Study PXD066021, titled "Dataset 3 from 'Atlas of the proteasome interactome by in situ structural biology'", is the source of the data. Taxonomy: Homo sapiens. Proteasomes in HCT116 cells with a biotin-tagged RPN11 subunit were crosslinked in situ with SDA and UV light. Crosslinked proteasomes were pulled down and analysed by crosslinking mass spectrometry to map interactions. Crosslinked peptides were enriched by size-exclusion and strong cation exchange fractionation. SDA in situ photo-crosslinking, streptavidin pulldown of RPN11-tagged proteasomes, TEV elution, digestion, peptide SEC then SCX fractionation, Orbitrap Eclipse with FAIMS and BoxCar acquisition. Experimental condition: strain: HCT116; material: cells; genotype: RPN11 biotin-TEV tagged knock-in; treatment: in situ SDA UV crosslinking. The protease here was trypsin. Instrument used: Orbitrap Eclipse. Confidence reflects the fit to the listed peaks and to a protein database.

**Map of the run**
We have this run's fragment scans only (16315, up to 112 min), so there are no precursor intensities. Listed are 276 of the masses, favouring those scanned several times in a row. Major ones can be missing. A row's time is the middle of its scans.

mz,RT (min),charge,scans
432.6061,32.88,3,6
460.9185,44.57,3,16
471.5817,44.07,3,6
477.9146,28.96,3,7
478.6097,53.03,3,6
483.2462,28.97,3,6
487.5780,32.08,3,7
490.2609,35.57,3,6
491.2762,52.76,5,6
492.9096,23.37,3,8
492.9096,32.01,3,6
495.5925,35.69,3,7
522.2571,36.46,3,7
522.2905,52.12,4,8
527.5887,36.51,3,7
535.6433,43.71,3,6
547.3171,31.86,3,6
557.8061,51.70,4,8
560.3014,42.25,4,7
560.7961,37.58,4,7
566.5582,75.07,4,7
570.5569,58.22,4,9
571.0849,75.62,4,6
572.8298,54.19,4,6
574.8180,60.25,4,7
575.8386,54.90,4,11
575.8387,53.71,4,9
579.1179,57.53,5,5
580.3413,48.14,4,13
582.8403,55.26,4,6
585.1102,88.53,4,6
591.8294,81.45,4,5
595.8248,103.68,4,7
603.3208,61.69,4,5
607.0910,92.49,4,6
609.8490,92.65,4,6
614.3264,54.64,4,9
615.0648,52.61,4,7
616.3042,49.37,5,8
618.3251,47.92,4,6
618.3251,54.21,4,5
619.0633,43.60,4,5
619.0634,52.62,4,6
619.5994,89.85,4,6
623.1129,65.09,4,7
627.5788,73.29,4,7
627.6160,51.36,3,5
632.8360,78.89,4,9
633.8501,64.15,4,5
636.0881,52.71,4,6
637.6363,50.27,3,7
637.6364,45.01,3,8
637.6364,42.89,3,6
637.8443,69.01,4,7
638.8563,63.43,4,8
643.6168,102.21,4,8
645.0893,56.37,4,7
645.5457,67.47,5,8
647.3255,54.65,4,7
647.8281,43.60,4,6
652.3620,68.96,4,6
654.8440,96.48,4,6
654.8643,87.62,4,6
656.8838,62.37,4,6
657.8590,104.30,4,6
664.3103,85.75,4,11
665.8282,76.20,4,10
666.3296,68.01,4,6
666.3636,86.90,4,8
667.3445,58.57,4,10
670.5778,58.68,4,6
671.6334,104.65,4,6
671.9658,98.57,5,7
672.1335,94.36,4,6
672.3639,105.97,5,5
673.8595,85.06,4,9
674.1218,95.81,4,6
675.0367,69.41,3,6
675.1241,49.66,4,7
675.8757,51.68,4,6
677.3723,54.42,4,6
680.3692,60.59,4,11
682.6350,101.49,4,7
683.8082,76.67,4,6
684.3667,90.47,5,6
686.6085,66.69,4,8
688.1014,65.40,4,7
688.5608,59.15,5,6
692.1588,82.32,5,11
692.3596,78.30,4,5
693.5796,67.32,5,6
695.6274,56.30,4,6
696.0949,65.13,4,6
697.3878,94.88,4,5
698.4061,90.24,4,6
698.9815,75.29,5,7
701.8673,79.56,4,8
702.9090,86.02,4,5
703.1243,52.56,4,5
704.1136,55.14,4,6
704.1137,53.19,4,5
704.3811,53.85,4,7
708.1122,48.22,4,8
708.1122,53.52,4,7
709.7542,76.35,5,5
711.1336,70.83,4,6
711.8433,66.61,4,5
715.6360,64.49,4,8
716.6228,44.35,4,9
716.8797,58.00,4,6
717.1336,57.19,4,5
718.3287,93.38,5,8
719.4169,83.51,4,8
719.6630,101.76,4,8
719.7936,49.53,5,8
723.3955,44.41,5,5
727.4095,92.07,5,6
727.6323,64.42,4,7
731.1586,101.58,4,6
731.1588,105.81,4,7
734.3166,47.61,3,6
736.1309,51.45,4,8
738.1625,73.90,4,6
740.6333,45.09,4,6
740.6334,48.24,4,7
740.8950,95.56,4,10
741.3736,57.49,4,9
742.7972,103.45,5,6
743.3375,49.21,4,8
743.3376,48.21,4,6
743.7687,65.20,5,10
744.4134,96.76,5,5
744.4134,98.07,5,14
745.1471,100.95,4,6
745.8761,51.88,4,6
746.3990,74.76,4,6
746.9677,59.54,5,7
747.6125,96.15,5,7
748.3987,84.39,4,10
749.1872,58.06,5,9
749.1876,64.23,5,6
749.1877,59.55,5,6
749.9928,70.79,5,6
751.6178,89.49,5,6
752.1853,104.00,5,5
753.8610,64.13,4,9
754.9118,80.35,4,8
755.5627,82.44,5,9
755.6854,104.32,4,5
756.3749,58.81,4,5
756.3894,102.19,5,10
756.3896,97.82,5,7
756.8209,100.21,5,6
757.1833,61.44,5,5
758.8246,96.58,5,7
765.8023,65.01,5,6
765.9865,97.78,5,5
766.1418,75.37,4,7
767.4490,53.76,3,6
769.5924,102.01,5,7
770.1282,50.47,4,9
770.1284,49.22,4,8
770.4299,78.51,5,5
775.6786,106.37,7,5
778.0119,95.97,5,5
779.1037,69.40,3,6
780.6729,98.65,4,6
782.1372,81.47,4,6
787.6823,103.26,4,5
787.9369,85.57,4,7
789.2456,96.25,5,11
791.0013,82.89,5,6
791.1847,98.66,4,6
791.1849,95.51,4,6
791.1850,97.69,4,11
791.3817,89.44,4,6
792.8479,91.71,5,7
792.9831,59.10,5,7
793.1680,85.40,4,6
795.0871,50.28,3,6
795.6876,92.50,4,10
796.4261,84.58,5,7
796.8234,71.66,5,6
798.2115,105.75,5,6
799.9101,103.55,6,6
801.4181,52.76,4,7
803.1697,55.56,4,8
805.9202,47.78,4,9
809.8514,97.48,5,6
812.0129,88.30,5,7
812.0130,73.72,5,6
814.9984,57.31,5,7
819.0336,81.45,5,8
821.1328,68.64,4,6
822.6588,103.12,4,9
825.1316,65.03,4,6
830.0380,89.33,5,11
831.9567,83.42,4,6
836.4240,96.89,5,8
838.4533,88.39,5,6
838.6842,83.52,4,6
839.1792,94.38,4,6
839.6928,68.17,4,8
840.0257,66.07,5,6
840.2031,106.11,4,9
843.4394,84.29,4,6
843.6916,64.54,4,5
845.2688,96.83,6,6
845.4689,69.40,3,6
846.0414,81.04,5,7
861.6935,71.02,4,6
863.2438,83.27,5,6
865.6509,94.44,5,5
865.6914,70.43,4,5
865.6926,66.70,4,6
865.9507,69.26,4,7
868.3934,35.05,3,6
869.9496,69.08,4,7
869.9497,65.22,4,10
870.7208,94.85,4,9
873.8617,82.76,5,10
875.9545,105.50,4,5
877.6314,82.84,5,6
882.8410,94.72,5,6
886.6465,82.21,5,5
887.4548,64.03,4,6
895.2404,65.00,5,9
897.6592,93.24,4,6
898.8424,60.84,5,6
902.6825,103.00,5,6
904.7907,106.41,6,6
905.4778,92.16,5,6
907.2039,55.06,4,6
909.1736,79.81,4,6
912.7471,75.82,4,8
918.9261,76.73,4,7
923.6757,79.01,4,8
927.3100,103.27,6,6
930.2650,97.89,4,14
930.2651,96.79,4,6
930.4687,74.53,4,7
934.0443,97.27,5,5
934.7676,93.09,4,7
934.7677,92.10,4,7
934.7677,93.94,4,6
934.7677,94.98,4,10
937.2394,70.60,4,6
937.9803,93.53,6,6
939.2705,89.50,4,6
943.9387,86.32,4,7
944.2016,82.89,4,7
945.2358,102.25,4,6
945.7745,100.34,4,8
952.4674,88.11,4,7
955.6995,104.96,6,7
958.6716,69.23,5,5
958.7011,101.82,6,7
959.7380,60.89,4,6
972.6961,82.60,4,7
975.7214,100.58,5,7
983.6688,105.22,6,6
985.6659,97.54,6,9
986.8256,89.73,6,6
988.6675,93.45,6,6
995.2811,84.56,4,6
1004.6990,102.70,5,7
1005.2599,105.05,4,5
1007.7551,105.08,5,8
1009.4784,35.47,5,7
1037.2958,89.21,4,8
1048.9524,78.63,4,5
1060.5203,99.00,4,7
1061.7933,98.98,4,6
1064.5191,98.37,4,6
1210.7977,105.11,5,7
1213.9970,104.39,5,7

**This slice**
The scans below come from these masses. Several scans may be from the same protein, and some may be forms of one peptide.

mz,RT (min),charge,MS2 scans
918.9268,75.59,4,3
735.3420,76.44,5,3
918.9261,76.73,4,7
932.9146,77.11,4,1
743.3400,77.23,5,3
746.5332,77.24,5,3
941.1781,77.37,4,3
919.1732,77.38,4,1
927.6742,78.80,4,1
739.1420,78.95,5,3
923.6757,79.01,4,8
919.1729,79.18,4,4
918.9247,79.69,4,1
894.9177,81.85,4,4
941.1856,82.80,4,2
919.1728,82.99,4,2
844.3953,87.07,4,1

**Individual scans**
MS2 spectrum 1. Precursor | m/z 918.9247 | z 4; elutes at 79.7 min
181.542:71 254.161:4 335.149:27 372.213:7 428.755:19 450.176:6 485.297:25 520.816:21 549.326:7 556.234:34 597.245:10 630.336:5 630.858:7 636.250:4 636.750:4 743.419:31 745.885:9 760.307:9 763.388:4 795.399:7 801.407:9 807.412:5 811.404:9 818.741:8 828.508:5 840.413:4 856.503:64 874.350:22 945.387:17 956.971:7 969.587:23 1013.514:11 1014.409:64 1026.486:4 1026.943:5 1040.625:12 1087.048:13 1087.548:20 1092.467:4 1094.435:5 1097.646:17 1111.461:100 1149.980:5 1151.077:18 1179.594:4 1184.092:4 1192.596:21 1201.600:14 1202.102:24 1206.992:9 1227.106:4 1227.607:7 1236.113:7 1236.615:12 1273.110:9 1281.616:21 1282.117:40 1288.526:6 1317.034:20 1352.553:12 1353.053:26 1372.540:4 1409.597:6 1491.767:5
Annotation: 335.149 is y2 +C(cam)R; 450.176 is y3 +D; 597.245 is y4 +F; 760.307 is y5 +Y; 874.350 is y6 +N; 945.387 is y7 +A; 1014.409 is y8 +S(-h2o); 1111.461 is y9 +P; 556.234 is y9^2+; 636.250 is y10^2+ +C(cam); 1372.540 is y11 +T; 1206.992 is y20^2+; 1288.526 is y21^2+ +Y; 1317.034 is y22^2+ +G; 1352.553 is y23^2+ +A; 254.161 is b2 +RP; 630.336 is b6; 743.419 is b7 +L; 372.213 is b7^2+; 856.503 is b8 +L; 428.755 is b8^2+; 969.587 is b9 +I; 485.297 is b9^2+; 1040.625 is b10 +A; 520.816 is b10^2+; 1097.646 is b11 +G; 549.326 is b11^2+; 630.858 is b12^2+ +Y; 745.885 is b14^2+ +DD; 811.404 is b15^2+ +M; 956.971 is b18^2+ +GPH; 1013.514 is b19^2+ +I; 1087.048 is b20^2+ +F; 1151.077 is b21^2+ +Q; 1201.600 is b22^2+ +T; 801.407 is b22^3+; 1281.616 is b23^2+ +C(cam); 1094.435 is y9-17; 1192.596 is b22-18^2+; 1273.110 is b23-17^2+; 828.508 is a8; 636.750 is y10^2+ 13C; 1087.548 is b20^2+ 13C; 1202.102 is b22^2+ 13C; 1282.117 is b23^2+ 13C; 1353.053 is y23^2+ 13C
Candidate: RPYGVGLLIAGYDDMGPHIFQTC(cam)PS(-h2o)ANYFDC(cam)R [90%]

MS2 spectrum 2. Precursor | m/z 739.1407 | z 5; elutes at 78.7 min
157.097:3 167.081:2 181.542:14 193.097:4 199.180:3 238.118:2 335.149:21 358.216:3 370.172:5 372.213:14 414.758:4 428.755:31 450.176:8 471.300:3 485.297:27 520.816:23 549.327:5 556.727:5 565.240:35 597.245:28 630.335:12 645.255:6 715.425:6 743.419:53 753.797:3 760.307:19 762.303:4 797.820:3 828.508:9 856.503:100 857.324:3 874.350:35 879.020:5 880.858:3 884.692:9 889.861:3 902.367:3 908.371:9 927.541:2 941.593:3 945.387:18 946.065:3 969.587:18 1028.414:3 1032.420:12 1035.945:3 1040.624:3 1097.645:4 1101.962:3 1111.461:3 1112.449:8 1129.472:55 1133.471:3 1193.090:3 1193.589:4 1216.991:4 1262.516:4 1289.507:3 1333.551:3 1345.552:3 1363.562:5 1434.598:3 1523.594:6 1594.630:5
Compared with scan 1, this peptide measures about 19.00 Da heavier. Recurring here: that scan's b11, b11^2+, y2, y3, y4, y5, y6 and y7.
Annotation: 335.149 is y2 +C(cam)R; 450.176 is y3 +D; 597.245 is y4 +F; 760.307 is y5 +Y; 874.350 is y6 +N; 945.387 is y7 +A; 1032.420 is y8 +S; 1129.472 is y9 +P; 565.240 is y9^2+; 1289.507 is y10 +C(cam); 645.255 is y10^2+; 1035.945 is y17^2+; 884.692 is y22^3+; 908.371 is y23^3+ +A; 946.065 is y24^3+ +I; 630.335 is b6; 743.419 is b7 +L; 372.213 is b7^2+; 856.503 is b8 +L; 428.755 is b8^2+; 969.587 is b9 +I; 485.297 is b9^2+; 1040.624 is b10 +A; 520.816 is b10^2+; 1097.645 is b11 +G; 549.327 is b11^2+; 857.324 is y6-17; 1111.461 is y9-18; 1112.449 is y9-17; 556.727 is y9-17^2+; 1193.090 is b22-18^2+; 1193.589 is b22-17^2+; 715.425 is a7; 828.508 is a8; 941.593 is a9; 157.097 is internal GV; 370.172 is internal PSAN
Candidate: RPYGVGLLIAGYDDMGPHIFQ(deam)TC(cam)PSANYFDC(cam)R [85%]

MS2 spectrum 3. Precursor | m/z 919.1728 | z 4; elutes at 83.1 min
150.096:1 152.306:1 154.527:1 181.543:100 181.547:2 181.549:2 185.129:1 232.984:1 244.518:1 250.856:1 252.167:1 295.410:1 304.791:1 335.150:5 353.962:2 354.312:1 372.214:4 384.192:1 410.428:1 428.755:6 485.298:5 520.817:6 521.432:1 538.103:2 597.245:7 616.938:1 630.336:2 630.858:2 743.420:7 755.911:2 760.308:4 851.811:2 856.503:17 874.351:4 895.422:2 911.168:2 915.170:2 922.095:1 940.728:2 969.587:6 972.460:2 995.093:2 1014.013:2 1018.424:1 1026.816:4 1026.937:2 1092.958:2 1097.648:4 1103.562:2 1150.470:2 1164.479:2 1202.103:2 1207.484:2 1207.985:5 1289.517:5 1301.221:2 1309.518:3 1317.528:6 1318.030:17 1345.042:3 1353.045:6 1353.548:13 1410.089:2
Annotation: 335.150 is y2 +C(cam)R; 597.245 is y4 +FD; 760.308 is y5 +Y; 874.351 is y6 +N; 1026.937 is y17^2+; 1207.484 is y20^2+ +DDM; 1317.528 is y22^2+ +GY; 1353.045 is y23^2+ +A; 630.336 is b6; 743.420 is b7 +L; 372.214 is b7^2+; 856.503 is b8 +L; 428.755 is b8^2+; 969.587 is b9 +I; 485.298 is b9^2+; 520.817 is b10^2+ +A; 1097.648 is b11 +G; 630.858 is b12^2+ +Y; 1018.424 is y17-17^2+; 1207.985 is y20^2+ 13C; 1318.030 is y22^2+ 13C; 1353.548 is y23^2+ 13C
Candidate: RPYGVGLLIAGYDDMGPHIFQ(-nh3)TC(cam)PSANYFDC(cam)R [35%]

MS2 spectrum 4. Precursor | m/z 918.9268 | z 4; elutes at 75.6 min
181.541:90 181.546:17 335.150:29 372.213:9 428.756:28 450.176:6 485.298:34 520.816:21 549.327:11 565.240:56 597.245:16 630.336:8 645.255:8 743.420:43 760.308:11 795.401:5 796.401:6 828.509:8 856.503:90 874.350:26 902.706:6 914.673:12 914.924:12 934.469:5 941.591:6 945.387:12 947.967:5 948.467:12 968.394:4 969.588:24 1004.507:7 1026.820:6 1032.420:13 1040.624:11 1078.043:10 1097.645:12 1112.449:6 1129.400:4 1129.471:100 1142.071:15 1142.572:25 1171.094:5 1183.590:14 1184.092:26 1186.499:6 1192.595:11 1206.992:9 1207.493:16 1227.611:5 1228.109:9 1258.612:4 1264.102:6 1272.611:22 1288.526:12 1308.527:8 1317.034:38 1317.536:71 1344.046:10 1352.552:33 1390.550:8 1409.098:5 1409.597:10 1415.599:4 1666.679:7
Annotation: 335.150 is y2 +C(cam)R; 450.176 is y3 +D; 597.245 is y4 +F; 760.308 is y5 +Y; 874.350 is y6 +N; 945.387 is y7 +A; 1032.420 is y8 +S; 1129.471 is y9 +P; 565.240 is y9^2+; 645.255 is y10^2+ +C(cam); 1390.550 is y11 +T; 1206.992 is y20^2+; 1288.526 is y21^2+ +Y; 1317.034 is y22^2+ +G; 1352.552 is y23^2+ +A; 1409.098 is y24^2+ +I; 630.336 is b6; 743.420 is b7 +L; 372.213 is b7^2+; 856.503 is b8 +L; 428.756 is b8^2+; 969.588 is b9 +I; 485.298 is b9^2+; 1040.624 is b10 +A; 520.816 is b10^2+; 1097.645 is b11 +G; 549.327 is b11^2+; 947.967 is b18^2+; 1004.507 is b19^2+ +I; 1078.043 is b20^2+ +F; 1142.071 is b21^2+ +Q; 1192.595 is b22^2+ +T; 795.401 is b22^3+; 1272.611 is b23^2+ +C(cam); 1112.449 is y9-17; 1308.527 is y22-17^2+; 1344.046 is y23-17^2+; 1183.590 is b22-18^2+; 1184.092 is b22-17^2+; 1264.102 is b23-17^2+; 828.509 is a8; 941.591 is a9; 914.673 is p-17^4+; 914.924 is p-17^4+ 13C; 1142.572 is b21^2+ 13C; 1207.493 is y20^2+ 13C; 1317.536 is y22^2+ 13C; 1409.597 is y24^2+ 13C
Candidate: RPYGVGLLIAGYDD(-h2o)MGPHIFQTC(cam)PSANYFDC(cam)R [45%]; alternatively RPYGVGLLIAGYD(-h2o)DMGPHIFQTC(cam)PSANYFDC(cam)R [45%]
Same sequence; the site is what is uncertain.

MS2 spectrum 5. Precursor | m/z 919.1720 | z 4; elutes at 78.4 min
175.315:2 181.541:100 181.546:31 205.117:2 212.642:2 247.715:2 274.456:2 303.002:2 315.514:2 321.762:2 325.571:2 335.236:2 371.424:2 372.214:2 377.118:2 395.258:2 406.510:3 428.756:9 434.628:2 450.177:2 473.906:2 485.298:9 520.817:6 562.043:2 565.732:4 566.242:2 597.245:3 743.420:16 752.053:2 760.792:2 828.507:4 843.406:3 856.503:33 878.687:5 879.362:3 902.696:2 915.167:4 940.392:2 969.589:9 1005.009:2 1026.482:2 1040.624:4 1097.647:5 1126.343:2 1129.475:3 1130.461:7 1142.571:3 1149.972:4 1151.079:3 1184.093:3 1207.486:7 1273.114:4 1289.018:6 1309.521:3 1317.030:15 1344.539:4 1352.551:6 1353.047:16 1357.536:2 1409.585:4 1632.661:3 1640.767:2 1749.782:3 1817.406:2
Annotation: no ion series assigned
Candidate: not identified

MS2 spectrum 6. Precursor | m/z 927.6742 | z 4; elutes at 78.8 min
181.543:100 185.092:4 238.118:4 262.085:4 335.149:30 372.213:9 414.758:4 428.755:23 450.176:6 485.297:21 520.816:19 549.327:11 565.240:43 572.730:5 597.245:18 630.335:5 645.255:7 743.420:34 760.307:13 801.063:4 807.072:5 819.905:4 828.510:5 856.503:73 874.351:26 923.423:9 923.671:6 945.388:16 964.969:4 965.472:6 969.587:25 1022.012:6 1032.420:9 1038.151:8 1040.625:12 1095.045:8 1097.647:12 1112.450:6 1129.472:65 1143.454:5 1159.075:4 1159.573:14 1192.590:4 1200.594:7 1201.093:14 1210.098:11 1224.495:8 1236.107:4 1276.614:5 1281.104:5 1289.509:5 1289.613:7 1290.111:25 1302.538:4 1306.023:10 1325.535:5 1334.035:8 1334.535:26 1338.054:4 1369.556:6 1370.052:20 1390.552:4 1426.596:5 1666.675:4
Against scan 2, the neutral mass is about 16.00 Da heavier. Shared peaks include scan 2's y5, y6, y7, y8, y9, y9^2+, y10 and y10^2+.
Annotation: 335.149 is y2 +C(cam)R; 450.176 is y3 +D; 597.245 is y4 +F; 760.307 is y5 +Y; 874.351 is y6 +N; 945.388 is y7 +A; 1032.420 is y8 +S; 1129.472 is y9 +P; 565.240 is y9^2+; 1289.509 is y10 +C(cam); 645.255 is y10^2+; 1390.552 is y11 +T; 1666.675 is y13 +FQ(deam); 1224.495 is y20^2+; 1306.023 is y21^2+ +Y; 1334.535 is y22^2+ +G; 1370.052 is y23^2+ +A; 1426.596 is y24^2+ +I; 630.335 is b6; 743.420 is b7 +L; 372.213 is b7^2+; 856.503 is b8 +L; 428.755 is b8^2+; 969.587 is b9 +I; 485.297 is b9^2+; 1040.625 is b10 +A; 520.816 is b10^2+; 1097.647 is b11 +G; 549.327 is b11^2+; 964.969 is b18^2+; 1095.045 is b20^2+ +IF; 1159.573 is b21^2+ +Q(deam); 1210.098 is b22^2+ +T; 1290.111 is b23^2+ +C(cam); 1112.450 is y9-17; 1302.538 is y22-64^2+; 1325.535 is y22-18^2+; 1338.054 is y23-64^2+; 1201.093 is b22-18^2+; 1281.104 is b23-18^2+; 828.510 is a8; 923.423 is p-17^4+; 185.092 is internal PS; 262.085 is internal TC(cam); 923.671 is p-17^4+ 13C; 965.472 is b18^2+ 13C
Candidate: RPYGVGLLIAGYDDM(ox)GPHIFQ(deam)TC(cam)PSANYFDC(cam)R [90%]

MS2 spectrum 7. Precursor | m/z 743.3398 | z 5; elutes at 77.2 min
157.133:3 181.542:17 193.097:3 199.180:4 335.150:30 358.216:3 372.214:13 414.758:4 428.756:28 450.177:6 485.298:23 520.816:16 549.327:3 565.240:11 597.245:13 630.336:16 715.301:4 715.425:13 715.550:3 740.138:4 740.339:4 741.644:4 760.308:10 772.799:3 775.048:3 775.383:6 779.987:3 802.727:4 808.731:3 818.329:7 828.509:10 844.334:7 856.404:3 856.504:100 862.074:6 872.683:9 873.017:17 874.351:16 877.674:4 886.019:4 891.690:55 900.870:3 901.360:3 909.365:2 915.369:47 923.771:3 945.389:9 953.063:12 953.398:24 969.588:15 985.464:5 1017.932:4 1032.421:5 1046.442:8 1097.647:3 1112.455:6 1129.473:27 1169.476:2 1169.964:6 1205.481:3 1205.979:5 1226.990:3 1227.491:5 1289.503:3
Annotation: no ion series assigned
Candidate: no confident match

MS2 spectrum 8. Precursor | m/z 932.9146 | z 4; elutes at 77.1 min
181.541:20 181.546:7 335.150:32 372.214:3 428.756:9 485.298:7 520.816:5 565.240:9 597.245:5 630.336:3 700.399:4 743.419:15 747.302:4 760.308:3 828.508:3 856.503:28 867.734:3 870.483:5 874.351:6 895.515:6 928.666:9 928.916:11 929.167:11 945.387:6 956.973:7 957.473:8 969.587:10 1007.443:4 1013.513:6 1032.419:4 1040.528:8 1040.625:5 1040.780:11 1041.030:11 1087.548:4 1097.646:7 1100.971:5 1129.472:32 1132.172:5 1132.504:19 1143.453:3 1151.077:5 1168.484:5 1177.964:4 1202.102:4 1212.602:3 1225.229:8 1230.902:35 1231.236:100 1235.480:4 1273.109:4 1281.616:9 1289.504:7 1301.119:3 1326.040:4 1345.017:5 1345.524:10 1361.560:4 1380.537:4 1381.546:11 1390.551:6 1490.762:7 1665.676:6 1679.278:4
Relative to scan 2, the neutral mass is about 36.96 Da heavier. Recurring here: that scan's y4, y5, y6, y7, y8, y9, y9^2+ and y10.
Annotation: 335.150 is y2 +C(cam)R; 597.245 is y4 +FD; 760.308 is y5 +Y; 874.351 is y6 +N; 945.387 is y7 +A; 1032.419 is y8 +S; 1129.472 is y9 +P; 565.240 is y9^2+; 1289.504 is y10 +C(cam); 1390.551 is y11 +T; 1665.676 is y13 +FQ; 1100.971 is y18^2+; 1345.017 is y22^2+; 1380.537 is y23^2+ +A; 630.336 is b6; 743.419 is b7 +L; 372.214 is b7^2+; 856.503 is b8 +L; 428.756 is b8^2+; 969.587 is b9 +I; 485.298 is b9^2+; 1040.625 is b10 +A; 520.816 is b10^2+; 1097.646 is b11 +G; 1132.172 is b30^3+; 828.508 is a8; 928.666 is p-17^4+; 928.916 is p-17^4+ 13C; 929.167 is p-17^4+ 13C2; 1132.504 is b30^3+ 13C; 1345.524 is y22^2+ 13C
Candidate: RPYGVGLLIAGYDDMGPHIFQTC(cam)PSANYFDC(cam)R plus a calcium ion in place of two protons (+37.947 Da), site not determined [90%]

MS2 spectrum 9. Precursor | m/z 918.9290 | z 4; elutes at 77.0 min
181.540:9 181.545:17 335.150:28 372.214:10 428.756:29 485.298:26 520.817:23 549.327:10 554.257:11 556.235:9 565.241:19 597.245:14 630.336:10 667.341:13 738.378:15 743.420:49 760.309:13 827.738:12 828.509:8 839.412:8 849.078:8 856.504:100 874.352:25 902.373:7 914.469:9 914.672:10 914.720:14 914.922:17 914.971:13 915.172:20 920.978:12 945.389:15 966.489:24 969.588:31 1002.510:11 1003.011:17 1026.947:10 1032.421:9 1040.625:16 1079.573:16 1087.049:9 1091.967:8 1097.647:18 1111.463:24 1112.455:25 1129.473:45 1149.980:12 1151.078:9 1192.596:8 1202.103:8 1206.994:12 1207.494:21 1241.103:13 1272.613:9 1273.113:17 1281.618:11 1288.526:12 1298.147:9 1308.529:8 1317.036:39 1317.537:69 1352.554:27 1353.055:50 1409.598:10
Annotation: no ion series assigned
Candidate: not identified

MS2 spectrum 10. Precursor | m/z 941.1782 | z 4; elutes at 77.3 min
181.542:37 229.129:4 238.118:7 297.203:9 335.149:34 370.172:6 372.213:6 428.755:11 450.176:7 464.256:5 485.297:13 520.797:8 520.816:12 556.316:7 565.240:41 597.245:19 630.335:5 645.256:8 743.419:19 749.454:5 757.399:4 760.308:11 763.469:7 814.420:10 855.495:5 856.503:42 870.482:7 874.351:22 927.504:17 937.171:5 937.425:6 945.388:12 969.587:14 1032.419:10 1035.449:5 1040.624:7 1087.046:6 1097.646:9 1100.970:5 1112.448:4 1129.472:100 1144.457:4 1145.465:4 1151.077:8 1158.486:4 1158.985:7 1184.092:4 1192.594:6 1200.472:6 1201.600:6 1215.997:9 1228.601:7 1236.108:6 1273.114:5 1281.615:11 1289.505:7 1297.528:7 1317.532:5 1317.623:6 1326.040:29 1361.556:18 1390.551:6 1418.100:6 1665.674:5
Relative to scan 8, this peptide measures about 33.05 Da heavier. Shared peaks include that scan's b7^2+, b8, b8^2+, b9, b9^2+, b10, b10^2+ and b11. Shifted by that mass, divided by the ion's charge: scan 8's y22^2+ to 1361.556 (y23^2+ here).
Annotation: 945.388 is y7; 1361.556 is y23^2+; 630.335 is b6; 743.419 is b7 +L; 372.213 is b7^2+; 856.503 is b8 +L; 428.755 is b8^2+; 969.587 is b9 +I; 485.297 is b9^2+; 1040.624 is b10 +A; 520.816 is b10^2+; 1097.646 is b11 +G; 1087.046 is b20^2+; 1151.077 is b21^2+ +Q; 1201.600 is b22^2+ +T; 1281.615 is b23^2+ +C(cam); 229.129 is y2-17; 1192.594 is b22-18^2+; 1273.114 is b23-17^2+; 370.172 is internal PSAN
Candidate: RPYGVGLLIAGYDDMGPHIFQTC(cam)PSANYFDC(cam)RA [90%]

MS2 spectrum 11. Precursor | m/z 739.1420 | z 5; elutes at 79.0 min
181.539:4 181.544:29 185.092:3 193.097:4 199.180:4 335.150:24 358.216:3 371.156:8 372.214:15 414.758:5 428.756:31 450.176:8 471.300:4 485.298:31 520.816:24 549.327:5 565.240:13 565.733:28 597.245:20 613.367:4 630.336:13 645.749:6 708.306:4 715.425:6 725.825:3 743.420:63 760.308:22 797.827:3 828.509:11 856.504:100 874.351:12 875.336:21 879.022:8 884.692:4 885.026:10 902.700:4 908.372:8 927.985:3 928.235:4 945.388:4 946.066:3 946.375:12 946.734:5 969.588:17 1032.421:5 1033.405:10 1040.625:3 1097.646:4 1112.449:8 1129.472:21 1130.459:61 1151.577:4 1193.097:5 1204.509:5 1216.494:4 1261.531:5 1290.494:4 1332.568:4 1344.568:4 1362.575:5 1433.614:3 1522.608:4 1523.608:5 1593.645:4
Same precursor as scan 2 and at about the same time. A modification may sit on another residue here, which would move the fragments between the two sites. Shared peaks include that scan's b11^2+, y2, y3, y4, y5, y22^3+, y23^3+ and y24^3+.
Annotation: 335.150 is y2 +C(cam)R; 450.176 is y3 +D; 597.245 is y4 +F; 760.308 is y5 +Y; 875.336 is y6 +N(deam); 946.375 is y7 +A; 1033.405 is y8 +S; 1130.459 is y9 +P; 565.733 is y9^2+; 1290.494 is y10 +C(cam); 645.749 is y10^2+; 1216.494 is y20^2+; 884.692 is y22^3+ +GY; 908.372 is y23^3+ +A; 946.066 is y24^3+ +I; 630.336 is b6; 743.420 is b7 +L; 372.214 is b7^2+; 856.504 is b8 +L; 428.756 is b8^2+; 969.588 is b9 +I; 485.298 is b9^2+; 1040.625 is b10 +A; 520.816 is b10^2+; 1097.646 is b11 +G; 549.327 is b11^2+; 1112.449 is y9-18; 1193.097 is b22-17^2+; 715.425 is a7; 828.509 is a8; 185.092 is internal PS; 371.156 is internal PSAN(deam); 885.026 is y22^3+ 13C
Candidate: RPYGVGLLIAGYDDMGPHIFQTC(cam)PSAN(deam)YFDC(cam)R [95%]

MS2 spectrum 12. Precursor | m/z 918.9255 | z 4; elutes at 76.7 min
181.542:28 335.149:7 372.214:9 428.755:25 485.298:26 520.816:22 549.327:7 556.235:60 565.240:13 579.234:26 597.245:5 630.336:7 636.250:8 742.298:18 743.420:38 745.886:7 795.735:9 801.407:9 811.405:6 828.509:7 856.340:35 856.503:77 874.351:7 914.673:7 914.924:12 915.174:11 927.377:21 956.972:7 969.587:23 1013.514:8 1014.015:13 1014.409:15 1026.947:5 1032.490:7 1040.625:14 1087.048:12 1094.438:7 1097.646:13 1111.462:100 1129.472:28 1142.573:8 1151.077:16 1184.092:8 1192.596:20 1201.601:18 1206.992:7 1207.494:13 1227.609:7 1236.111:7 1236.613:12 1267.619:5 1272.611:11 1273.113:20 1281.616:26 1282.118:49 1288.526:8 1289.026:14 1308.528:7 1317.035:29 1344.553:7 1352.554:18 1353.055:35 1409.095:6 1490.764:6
Annotation: no ion series assigned
Candidate: not identified

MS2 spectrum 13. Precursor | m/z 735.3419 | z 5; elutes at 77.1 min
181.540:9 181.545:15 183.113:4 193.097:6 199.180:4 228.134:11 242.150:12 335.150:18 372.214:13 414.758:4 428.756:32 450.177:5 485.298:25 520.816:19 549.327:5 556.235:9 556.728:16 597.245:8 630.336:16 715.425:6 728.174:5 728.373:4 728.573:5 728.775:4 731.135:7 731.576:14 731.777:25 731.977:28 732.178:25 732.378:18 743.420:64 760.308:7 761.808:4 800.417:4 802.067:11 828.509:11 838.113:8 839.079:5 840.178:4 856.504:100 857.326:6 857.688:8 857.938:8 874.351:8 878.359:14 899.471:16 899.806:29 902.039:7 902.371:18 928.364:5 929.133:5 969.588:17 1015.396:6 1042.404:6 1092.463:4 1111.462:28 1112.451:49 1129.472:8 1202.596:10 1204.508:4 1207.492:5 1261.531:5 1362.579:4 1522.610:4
Annotation: 335.150 is y2 +C(cam)R; 450.177 is y3 +D; 597.245 is y4 +F; 760.308 is y5 +Y; 874.351 is y6 +N; 1129.472 is y9 +PSA; 878.359 is y22^3+; 902.039 is y23^3+ +A; 630.336 is b6; 743.420 is b7 +L; 372.214 is b7^2+; 856.504 is b8 +L; 428.756 is b8^2+; 969.588 is b9 +I; 485.298 is b9^2+; 520.816 is b10^2+ +A; 549.327 is b11^2+ +G; 857.326 is y6-17; 928.364 is y7-17; 1015.396 is y8-17; 1111.462 is y9-18; 1112.451 is y9-17; 556.235 is y9-18^2+; 556.728 is y9-17^2+; 715.425 is a7; 828.509 is a8; 242.150 is internal IAG; 902.371 is y23^3+ 13C
Candidate: RPYGVGLLIAGYDDMGPHIFQT(-h2o)C(cam)PSANYFDC(cam)R [15%]; alternatively RPYGVGLLIAGYD(-h2o)DMGPHIFQTC(cam)PSANYFDC(cam)R [10%]; alternatively RPYGVGLLIAGYDD(-h2o)MGPHIFQTC(cam)PSANYFDC(cam)R [10%]; alternatively RPYGVGLLIAGYDDMGPHIFQTC(cam)PS(-h2o)ANYFDC(cam)R [10%]
Same sequence; the site is what is uncertain.

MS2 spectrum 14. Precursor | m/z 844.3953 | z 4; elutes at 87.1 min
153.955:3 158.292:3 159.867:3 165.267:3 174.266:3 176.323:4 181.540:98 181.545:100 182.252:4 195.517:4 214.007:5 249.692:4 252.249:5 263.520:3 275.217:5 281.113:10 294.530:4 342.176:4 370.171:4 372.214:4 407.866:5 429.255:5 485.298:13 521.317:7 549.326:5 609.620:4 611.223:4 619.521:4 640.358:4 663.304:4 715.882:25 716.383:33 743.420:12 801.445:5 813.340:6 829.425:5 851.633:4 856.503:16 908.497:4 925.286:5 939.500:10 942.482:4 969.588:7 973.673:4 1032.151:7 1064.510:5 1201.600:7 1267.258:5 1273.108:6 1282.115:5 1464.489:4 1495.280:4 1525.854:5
Compared with scan 10, this peptide measures about 387.13 Da lighter. Shared peaks include that scan's b7, b7^2+, b8, b9, b9^2+ and b22^2+.
Annotation: 281.113 is y2 +FD; 813.340 is y7; 743.420 is b7; 372.214 is b7^2+; 856.503 is b8 +L; 969.588 is b9 +I; 485.298 is b9^2+; 549.326 is b11^2+ +AG; 1201.600 is b22^2+; 1032.151 is b28^3+; 1273.108 is b23-17^2+
Candidate: RPYGVGLLIAGYDDMGPHIFQTC(cam)PSANYFD [60%]

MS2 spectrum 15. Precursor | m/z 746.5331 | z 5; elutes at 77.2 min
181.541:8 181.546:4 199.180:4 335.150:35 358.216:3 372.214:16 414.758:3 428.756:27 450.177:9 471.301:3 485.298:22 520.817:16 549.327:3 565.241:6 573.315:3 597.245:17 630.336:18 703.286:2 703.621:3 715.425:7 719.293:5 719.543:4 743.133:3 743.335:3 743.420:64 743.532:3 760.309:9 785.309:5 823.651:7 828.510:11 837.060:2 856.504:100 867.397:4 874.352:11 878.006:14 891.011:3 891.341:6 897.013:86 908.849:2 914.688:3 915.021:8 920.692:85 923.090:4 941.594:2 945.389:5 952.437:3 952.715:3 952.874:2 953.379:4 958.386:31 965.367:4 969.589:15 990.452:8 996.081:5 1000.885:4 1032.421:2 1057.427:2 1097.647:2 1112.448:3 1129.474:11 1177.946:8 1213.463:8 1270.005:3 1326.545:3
Same neutral mass and time as scan 8, whose y2, y4, y5, y6, y7, y8, y9 and y9^2+ are here too. So it is probably the same peptide, though this scan can't settle it alone.
Annotation: no ion series assigned
Candidate: unknown

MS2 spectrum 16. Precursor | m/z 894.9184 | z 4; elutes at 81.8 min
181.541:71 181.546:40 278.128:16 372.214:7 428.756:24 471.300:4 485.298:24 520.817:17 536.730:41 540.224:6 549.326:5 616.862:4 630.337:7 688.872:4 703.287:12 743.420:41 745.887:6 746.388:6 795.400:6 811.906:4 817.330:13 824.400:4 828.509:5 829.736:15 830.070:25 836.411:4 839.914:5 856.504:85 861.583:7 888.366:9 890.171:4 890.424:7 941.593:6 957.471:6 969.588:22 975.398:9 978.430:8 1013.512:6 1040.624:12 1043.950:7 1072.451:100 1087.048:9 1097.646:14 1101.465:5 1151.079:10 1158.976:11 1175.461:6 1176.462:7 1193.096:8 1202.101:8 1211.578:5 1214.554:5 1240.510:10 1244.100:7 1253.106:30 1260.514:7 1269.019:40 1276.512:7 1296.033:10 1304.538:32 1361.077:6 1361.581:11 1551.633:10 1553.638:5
Compared with scan 1, the neutral mass is about 96.03 Da lighter. Shared peaks include that scan's b10, b10^2+, b11, b11^2+, b14^2+, b19^2+, b20^2+ and b21^2+. Moved by the same mass, divided by the ion's charge: that scan's y11 to 1276.512, y20^2+ to 1158.976, y21^2+ to 1240.510, y22^2+ to 1269.019, y23^2+ to 1304.538.
Annotation: 278.128 is y2 +CR; 540.224 is y4 +FD; 703.287 is y5 +Y; 817.330 is y6 +N; 888.366 is y7 +A; 975.398 is y8 +S; 1072.451 is y9 +P; 536.730 is y9^2+; 1175.461 is y10 +C; 1276.512 is y11 +T; 1551.633 is y13 +FQ; 978.430 is y17^2+; 1043.950 is y18^2+ +M; 1101.465 is y19^2+ +D; 1158.976 is y20^2+ +D; 1240.510 is y21^2+ +Y; 1269.019 is y22^2+ +G; 1304.538 is y23^2+ +A; 1361.077 is y24^2+ +I; 630.337 is b6; 743.420 is b7 +L; 372.214 is b7^2+; 856.504 is b8 +L; 428.756 is b8^2+; 969.588 is b9 +I; 485.298 is b9^2+; 1040.624 is b10 +A; 520.817 is b10^2+; 1097.646 is b11 +G; 549.326 is b11^2+; 745.887 is b14^2+ +YDD; 839.914 is b16^2+ +MG; 1013.512 is b19^2+ +PHI; 1087.048 is b20^2+ +F; 1151.079 is b21^2+ +Q; 1253.106 is b23^2+ +TC; 1260.514 is y22-17^2+; 1296.033 is y23-17^2+; 1193.096 is b22-17^2+; 1244.100 is b23-18^2+; 828.509 is a8; 941.593 is a9; 746.388 is b14^2+ 13C; 1176.462 is y10 13C; 1361.581 is y24^2+ 13C
Candidate: RPYGVGLLIAGYDDMGPHIFQTCPSANYFDCR [99%]

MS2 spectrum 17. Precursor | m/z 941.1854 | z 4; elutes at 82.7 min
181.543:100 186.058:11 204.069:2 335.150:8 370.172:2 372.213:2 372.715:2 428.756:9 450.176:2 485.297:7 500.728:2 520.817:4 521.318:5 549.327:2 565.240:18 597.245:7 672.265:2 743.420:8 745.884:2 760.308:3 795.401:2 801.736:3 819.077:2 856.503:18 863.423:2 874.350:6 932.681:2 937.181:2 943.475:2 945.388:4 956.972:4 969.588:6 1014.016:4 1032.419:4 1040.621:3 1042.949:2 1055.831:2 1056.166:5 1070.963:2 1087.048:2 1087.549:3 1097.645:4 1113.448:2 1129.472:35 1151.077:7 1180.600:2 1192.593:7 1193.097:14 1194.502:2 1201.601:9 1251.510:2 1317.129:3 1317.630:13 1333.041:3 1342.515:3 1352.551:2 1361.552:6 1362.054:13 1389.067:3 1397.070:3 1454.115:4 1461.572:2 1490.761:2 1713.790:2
Same precursor as scan 10, but 5 min later. Shared peaks include that scan's b10, b10^2+, b11, b20^2+, b21^2+, b22^2+, y7 and y23^2+.
Annotation: 945.388 is y7; 1070.963 is y18^2+; 1251.510 is y21^2+ +DDM; 1333.041 is y22^2+ +Y; 1361.552 is y23^2+ +G; 1397.070 is y24^2+ +A; 743.420 is b7; 372.213 is b7^2+; 856.503 is b8 +L; 428.756 is b8^2+; 969.588 is b9 +I; 485.297 is b9^2+; 1040.621 is b10 +A; 520.817 is b10^2+; 1097.645 is b11 +G; 549.327 is b11^2+; 1490.761 is b14 +YDD; 745.884 is b14^2+; 956.972 is b18^2+; 1087.048 is b20^2+ +IF; 1151.077 is b21^2+ +Q; 1201.601 is b22^2+ +T; 672.265 is y11-17^2+; 1352.551 is y23-18^2+; 1192.593 is b22-18^2+; 1193.097 is b22-17^2+; 370.172 is internal PSAN; 1087.549 is b20^2+ 13C; 1362.054 is y23^2+ 13C
Candidate: RPYGVGLLIAGYDDMGPHIFQTC(cam)PSANYFDC(cam)RA [90%]

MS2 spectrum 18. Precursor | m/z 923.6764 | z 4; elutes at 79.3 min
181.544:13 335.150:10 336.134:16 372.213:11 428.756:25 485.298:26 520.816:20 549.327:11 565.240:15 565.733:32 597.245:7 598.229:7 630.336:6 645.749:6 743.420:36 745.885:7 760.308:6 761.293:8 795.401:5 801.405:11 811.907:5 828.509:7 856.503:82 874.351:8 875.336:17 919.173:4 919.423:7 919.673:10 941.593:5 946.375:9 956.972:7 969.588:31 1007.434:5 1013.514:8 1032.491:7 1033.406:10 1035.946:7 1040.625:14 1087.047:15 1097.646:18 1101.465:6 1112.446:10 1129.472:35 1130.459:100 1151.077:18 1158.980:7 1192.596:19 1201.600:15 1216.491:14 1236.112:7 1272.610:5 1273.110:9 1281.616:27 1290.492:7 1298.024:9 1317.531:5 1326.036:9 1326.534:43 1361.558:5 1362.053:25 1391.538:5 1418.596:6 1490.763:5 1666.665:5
Same neutral mass as scan 11, at another charge and at about the same time. The peaks in common include that scan's y6, y7, y8, y9, y9^2+, y10, y10^2+ and y20^2+.
Annotation: 335.150 is y2 +C(cam)R; 597.245 is y4 +FD; 760.308 is y5 +Y; 875.336 is y6 +N(deam); 946.375 is y7 +A; 1033.406 is y8 +S; 1130.459 is y9 +P; 565.733 is y9^2+; 1290.492 is y10 +C(cam); 645.749 is y10^2+; 1391.538 is y11 +T; 1666.665 is y13 +FQ; 1007.434 is y16^2+ +PHI; 1035.946 is y17^2+ +G; 1101.465 is y18^2+ +M; 1158.980 is y19^2+ +D; 1216.491 is y20^2+ +D; 1298.024 is y21^2+ +Y; 1326.534 is y22^2+ +G; 1362.053 is y23^2+ +A; 1418.596 is y24^2+ +I; 630.336 is b6; 743.420 is b7 +L; 372.213 is b7^2+; 856.503 is b8 +L; 428.756 is b8^2+; 969.588 is b9 +I; 485.298 is b9^2+; 1040.625 is b10 +A; 520.816 is b10^2+; 1097.646 is b11 +G; 549.327 is b11^2+; 1490.763 is b14 +YDD; 745.885 is b14^2+; 956.972 is b18^2+; 1013.514 is b19^2+ +I; 1087.047 is b20^2+ +F; 1151.077 is b21^2+ +Q; 1201.600 is b22^2+ +T; 801.405 is b22^3+; 1281.616 is b23^2+ +C(cam); 1032.491 is b28^3+; 1112.446 is y9-18; 1317.531 is y22-18^2+; 1192.596 is b22-18^2+; 1272.610 is b23-18^2+; 1273.110 is b23-17^2+; 828.509 is a8; 941.593 is a9; 919.173 is p-18^4+; 919.423 is p-17^4+; 919.673 is p-17^4+ 13C
Candidate: RPYGVGLLIAGYDDMGPHIFQTC(cam)PSAN(deam)YFDC(cam)R [85%]

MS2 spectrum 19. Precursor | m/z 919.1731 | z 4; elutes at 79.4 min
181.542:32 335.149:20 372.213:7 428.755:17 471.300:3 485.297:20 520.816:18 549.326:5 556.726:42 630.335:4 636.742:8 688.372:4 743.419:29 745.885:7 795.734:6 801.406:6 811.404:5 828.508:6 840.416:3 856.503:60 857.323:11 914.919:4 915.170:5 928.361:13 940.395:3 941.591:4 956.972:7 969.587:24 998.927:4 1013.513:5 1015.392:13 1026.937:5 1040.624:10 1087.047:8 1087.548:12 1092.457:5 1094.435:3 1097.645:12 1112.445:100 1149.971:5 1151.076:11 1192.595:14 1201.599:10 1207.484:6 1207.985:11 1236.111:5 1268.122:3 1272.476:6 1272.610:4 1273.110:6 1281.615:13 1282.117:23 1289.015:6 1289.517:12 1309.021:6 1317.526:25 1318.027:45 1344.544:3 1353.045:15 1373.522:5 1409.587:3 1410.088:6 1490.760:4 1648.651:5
Against scan 16, the neutral mass is about 97.02 Da heavier. Recurring here: scan 16's b10, b10^2+, b11, b11^2+, b14^2+, b19^2+, b20^2+ and b21^2+. Moved by the same mass, divided by the ion's charge: that scan's y10 to 1272.476, y11 to 1373.522, y13 to 1648.651, y17^2+ to 1026.937, y18^2+ to 1092.457.
Annotation: 335.149 is y2 +C(cam)R; 857.323 is y6; 928.361 is y7 +A; 1015.392 is y8 +S; 1112.445 is y9 +P; 556.726 is y9^2+; 1272.476 is y10 +C(cam); 636.742 is y10^2+; 1373.522 is y11 +T; 1648.651 is y13 +FQ; 1026.937 is y17^2+; 1092.457 is y18^2+ +M; 1149.971 is y19^2+ +D; 1207.484 is y20^2+ +D; 1289.015 is y21^2+ +Y; 1317.526 is y22^2+ +G; 1353.045 is y23^2+ +A; 1409.587 is y24^2+ +I; 630.335 is b6; 743.419 is b7 +L; 372.213 is b7^2+; 856.503 is b8 +L; 428.755 is b8^2+; 969.587 is b9 +I; 485.297 is b9^2+; 1040.624 is b10 +A; 520.816 is b10^2+; 1097.645 is b11 +G; 549.326 is b11^2+; 688.372 is b13^2+ +YD; 1490.760 is b14 +D; 745.885 is b14^2+; 811.404 is b15^2+ +M; 956.972 is b18^2+ +GPH; 1013.513 is b19^2+ +I; 1087.047 is b20^2+ +F; 1151.076 is b21^2+ +Q; 1201.599 is b22^2+ +T; 801.406 is b22^3+; 1281.615 is b23^2+ +C(cam); 1094.435 is y9-18; 1309.021 is y22-17^2+; 1192.595 is b22-18^2+; 1272.610 is b23-18^2+; 1273.110 is b23-17^2+; 828.508 is a8; 941.591 is a9; 914.919 is p-17^4+; 915.170 is p-17^4+ 13C; 1087.548 is b20^2+ 13C; 1207.985 is y20^2+ 13C; 1282.117 is b23^2+ 13C; 1289.517 is y21^2+ 13C; 1318.027 is y22^2+ 13C; 1410.088 is y24^2+ 13C
Candidate: RPYGVGLLIAGYDDMGPHIFQTC(cam)PSAN(-nh3)YFDC(cam)R [70%]

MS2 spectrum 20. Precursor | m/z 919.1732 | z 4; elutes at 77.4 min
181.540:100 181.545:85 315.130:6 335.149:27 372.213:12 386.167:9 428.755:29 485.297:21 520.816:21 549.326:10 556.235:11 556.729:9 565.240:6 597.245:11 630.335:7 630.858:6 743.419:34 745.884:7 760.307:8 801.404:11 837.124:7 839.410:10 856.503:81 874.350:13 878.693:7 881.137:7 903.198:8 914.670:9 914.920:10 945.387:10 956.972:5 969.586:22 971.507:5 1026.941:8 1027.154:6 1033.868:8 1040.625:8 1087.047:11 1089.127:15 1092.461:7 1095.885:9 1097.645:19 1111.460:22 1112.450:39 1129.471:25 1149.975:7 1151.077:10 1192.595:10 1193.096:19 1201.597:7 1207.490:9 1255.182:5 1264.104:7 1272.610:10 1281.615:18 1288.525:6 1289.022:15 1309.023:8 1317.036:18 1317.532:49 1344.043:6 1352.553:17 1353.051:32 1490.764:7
Annotation: no ion series assigned
Candidate: no reliable match

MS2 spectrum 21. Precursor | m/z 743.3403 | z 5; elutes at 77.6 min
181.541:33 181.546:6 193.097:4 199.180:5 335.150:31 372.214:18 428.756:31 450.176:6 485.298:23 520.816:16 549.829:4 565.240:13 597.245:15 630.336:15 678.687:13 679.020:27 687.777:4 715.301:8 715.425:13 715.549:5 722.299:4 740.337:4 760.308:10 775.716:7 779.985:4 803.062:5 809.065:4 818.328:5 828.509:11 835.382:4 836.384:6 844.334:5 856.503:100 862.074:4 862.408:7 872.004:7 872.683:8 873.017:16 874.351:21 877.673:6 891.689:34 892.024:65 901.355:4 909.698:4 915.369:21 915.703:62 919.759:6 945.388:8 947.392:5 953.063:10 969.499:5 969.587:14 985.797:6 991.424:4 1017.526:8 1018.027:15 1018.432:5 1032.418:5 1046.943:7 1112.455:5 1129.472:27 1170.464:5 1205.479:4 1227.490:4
Relative to scan 16, this peptide measures about 136.02 Da heavier. Recurring here: that scan's b6, b7^2+, b8, b8^2+, b9, b9^2+ and b10^2+.
Annotation: 335.150 is y2 +C(cam)R; 450.176 is y3 +D; 597.245 is y4 +F; 760.308 is y5 +Y; 874.351 is y6 +N; 945.388 is y7 +A; 1032.418 is y8 +S; 1129.472 is y9 +P; 565.240 is y9^2+; 779.985 is y19^3+; 818.328 is y20^3+ +D; 872.683 is y21^3+ +Y; 891.689 is y22^3+ +G; 915.369 is y23^3+ +A; 953.063 is y24^3+ +I; 630.336 is b6; 372.214 is b7^2+ +L; 856.503 is b8 +L; 428.756 is b8^2+; 969.587 is b9 +I; 485.298 is b9^2+; 520.816 is b10^2+ +A; 862.074 is b23^3+; 1112.455 is y9-17; 828.509 is a8; 862.408 is b23^3+ 13C; 873.017 is y21^3+ 13C; 892.024 is y22^3+ 13C; 915.703 is y23^3+ 13C
Candidate: RPYGVGLLIAGYDDMGPHIFQTC(cam)PSANYFDC(cam)R plus a sodium ion in place of a proton (+21.982 Da), site not determined [90%]

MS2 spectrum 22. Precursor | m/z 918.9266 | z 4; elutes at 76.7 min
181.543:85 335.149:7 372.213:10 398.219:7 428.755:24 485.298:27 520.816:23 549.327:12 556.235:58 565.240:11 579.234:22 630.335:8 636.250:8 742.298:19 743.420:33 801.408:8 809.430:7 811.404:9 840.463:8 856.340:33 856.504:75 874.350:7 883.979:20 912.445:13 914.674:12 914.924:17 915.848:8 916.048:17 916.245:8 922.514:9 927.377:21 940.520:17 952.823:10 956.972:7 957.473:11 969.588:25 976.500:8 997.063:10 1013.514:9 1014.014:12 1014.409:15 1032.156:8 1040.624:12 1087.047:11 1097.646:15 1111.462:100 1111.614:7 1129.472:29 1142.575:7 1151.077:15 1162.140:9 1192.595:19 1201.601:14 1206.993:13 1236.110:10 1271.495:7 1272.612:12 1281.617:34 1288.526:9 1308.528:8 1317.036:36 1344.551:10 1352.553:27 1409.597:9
The same precursor as scan 1, but 3 min earlier. A modification may sit on another residue here, which would move the fragments between the two sites. Recurring here: that scan's y8, y9, y9^2+, y10^2+, y20^2+, y21^2+, y22^2+ and y23^2+.
Annotation: 335.149 is y2 +C(cam)R; 579.234 is y4 +FD(-h2o); 742.298 is y5 +Y; 856.340 is y6 +N; 927.377 is y7 +A; 1014.409 is y8 +S; 1111.462 is y9 +P; 556.235 is y9^2+; 1271.495 is y10 +C(cam); 636.250 is y10^2+; 1206.993 is y20^2+; 1288.526 is y21^2+ +Y; 1317.036 is y22^2+ +G; 1352.553 is y23^2+ +A; 630.335 is b6; 743.420 is b7 +L; 372.213 is b7^2+; 856.504 is b8 +L; 428.755 is b8^2+; 969.588 is b9 +I; 485.298 is b9^2+; 1040.624 is b10 +A; 520.816 is b10^2+; 1097.646 is b11 +G; 549.327 is b11^2+; 811.404 is b15^2+; 956.972 is b18^2+ +GPH; 1013.514 is b19^2+ +I; 1087.047 is b20^2+ +F; 1151.077 is b21^2+ +Q; 1201.601 is b22^2+ +T; 801.408 is b22^3+; 1281.617 is b23^2+ +C(cam); 1032.156 is b28^3+; 1308.528 is y22-17^2+; 1142.575 is b21-17^2+; 1192.595 is b22-18^2+; 1272.612 is b23-18^2+; 914.674 is p-17^4+; 398.219 is internal HIF; 914.924 is p-17^4+ 13C; 957.473 is b18^2+ 13C; 1014.014 is b19^2+ 13C
Candidate: RPYGVGLLIAGYDDMGPHIFQTC(cam)PSANYFD(-h2o)C(cam)R [85%]

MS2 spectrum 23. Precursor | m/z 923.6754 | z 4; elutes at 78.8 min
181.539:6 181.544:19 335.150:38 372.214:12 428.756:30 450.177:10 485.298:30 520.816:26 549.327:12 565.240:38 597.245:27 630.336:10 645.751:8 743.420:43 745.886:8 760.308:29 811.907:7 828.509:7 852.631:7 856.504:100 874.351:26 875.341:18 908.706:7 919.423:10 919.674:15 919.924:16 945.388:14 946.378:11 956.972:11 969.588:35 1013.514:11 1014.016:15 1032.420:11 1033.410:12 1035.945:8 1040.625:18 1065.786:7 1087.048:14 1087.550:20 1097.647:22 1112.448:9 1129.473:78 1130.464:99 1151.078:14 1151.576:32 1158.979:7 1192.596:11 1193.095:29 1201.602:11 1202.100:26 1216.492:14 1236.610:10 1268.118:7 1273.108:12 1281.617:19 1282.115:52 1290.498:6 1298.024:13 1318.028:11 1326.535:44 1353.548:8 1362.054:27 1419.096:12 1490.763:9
The same neutral mass as scan 11, at another charge and at about the same time. A modification may sit on another residue here, which would move the fragments between the two sites. Recurring here: scan 11's b10^2+, b11, b11^2+, y2, y3, y4, y5 and y20^2+.
Annotation: 335.150 is y2 +C(cam)R; 450.177 is y3 +D; 597.245 is y4 +F; 760.308 is y5 +Y; 874.351 is y6 +N; 945.388 is y7 +A; 1032.420 is y8 +S; 1129.473 is y9 +P; 565.240 is y9^2+; 1035.945 is y17^2+; 1158.979 is y19^2+ +DM; 1216.492 is y20^2+ +D; 1298.024 is y21^2+ +Y; 1326.535 is y22^2+ +G; 1362.054 is y23^2+ +A; 630.336 is b6; 743.420 is b7 +L; 372.214 is b7^2+; 856.504 is b8 +L; 428.756 is b8^2+; 969.588 is b9 +I; 485.298 is b9^2+; 1040.625 is b10 +A; 520.816 is b10^2+; 1097.647 is b11 +G; 549.327 is b11^2+; 1490.763 is b14 +YDD; 745.886 is b14^2+; 956.972 is b18^2+; 1013.514 is b19^2+ +I; 1087.048 is b20^2+ +F; 1151.576 is b21^2+ +Q(deam); 1202.100 is b22^2+ +T; 1282.115 is b23^2+ +C(cam); 1112.448 is y9-17; 1318.028 is y22-17^2+; 1353.548 is y23-17^2+; 1193.095 is b22-18^2+; 1273.108 is b23-18^2+; 828.509 is a8; 919.423 is p-17^4+; 919.674 is p-17^4+ 13C; 919.924 is p-17^4+ 13C2; 1014.016 is b19^2+ 13C; 1087.550 is b20^2+ 13C
Candidate: RPYGVGLLIAGYDDMGPHIFQ(deam)TC(cam)PSANYFDC(cam)R [70%]; alternatively RPYGVGLLIAGYDDMGPHIFQTC(cam)PSAN(deam)YFDC(cam)R [15%]
Same sequence; the site is what is uncertain.

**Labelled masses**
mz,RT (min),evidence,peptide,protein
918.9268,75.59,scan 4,RPYGVGLLIAGYDD(-h2o)MGPHIFQTC(cam)PSANYFDC(cam)R (site uncertain),PSMA1
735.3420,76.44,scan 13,RPYGVGLLIAGYDDMGPHIFQT(-h2o)C(cam)PSANYFDC(cam)R (only a guess),"PSMA1, if the peptide is right"
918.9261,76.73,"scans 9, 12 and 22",RPYGVGLLIAGYDDMGPHIFQTC(cam)PSANYFD(-h2o)C(cam)R,PSMA1
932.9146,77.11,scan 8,RPYGVGLLIAGYDDMGPHIFQTC(cam)PSANYFDC(cam)R with a calcium ion in place of two protons (+37.947 Da); the site is not settled,PSMA1
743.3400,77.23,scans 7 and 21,"RPYGVGLLIAGYDDMGPHIFQTC(cam)PSANYFDC(cam)R and a sodium ion in place of a proton (+21.982 Da), position not fixed by the fragments",PSMA1
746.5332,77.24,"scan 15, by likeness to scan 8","RPYGVGLLIAGYDDMGPHIFQTC(cam)PSANYFDC(cam)R plus a calcium ion in place of two protons (+37.947 Da), site not determined",PSMA1
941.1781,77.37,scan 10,RPYGVGLLIAGYDDMGPHIFQTC(cam)PSANYFDC(cam)RA,PSMA1
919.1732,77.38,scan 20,unassigned,-
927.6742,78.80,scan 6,RPYGVGLLIAGYDDM(ox)GPHIFQ(deam)TC(cam)PSANYFDC(cam)R,PSMA1
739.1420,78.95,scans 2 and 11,RPYGVGLLIAGYDDMGPHIFQTC(cam)PSAN(deam)YFDC(cam)R,PSMA1
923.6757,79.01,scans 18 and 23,RPYGVGLLIAGYDDMGPHIFQTC(cam)PSAN(deam)YFDC(cam)R,PSMA1
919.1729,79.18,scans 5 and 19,RPYGVGLLIAGYDDMGPHIFQTC(cam)PSAN(-nh3)YFDC(cam)R (uncertain),"PSMA1, if the peptide is right"
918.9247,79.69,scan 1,RPYGVGLLIAGYDDMGPHIFQTC(cam)PS(-h2o)ANYFDC(cam)R,PSMA1
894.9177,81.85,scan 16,RPYGVGLLIAGYDDMGPHIFQTCPSANYFDCR,PSMA1
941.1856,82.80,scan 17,RPYGVGLLIAGYDDMGPHIFQTC(cam)PSANYFDC(cam)RA,PSMA1
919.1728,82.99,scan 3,RPYGVGLLIAGYDDMGPHIFQ(-nh3)TC(cam)PSANYFDC(cam)R (only a guess),"PSMA1, if the peptide is right"
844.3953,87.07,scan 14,RPYGVGLLIAGYDDMGPHIFQTC(cam)PSANYFD (uncertain),"PSMA1, if the peptide is right"

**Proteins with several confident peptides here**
- Scans 1, 2, 4, 6, 8, 10, 11, 16, 17, 18, 21, 22 and 23: 2 peptides of Proteasome subunit alpha type-1 (PSMA1, P25786). These scans cover residues 126-158 of its 263 residues. Scans 3, 13, 14 and 19 may belong here too.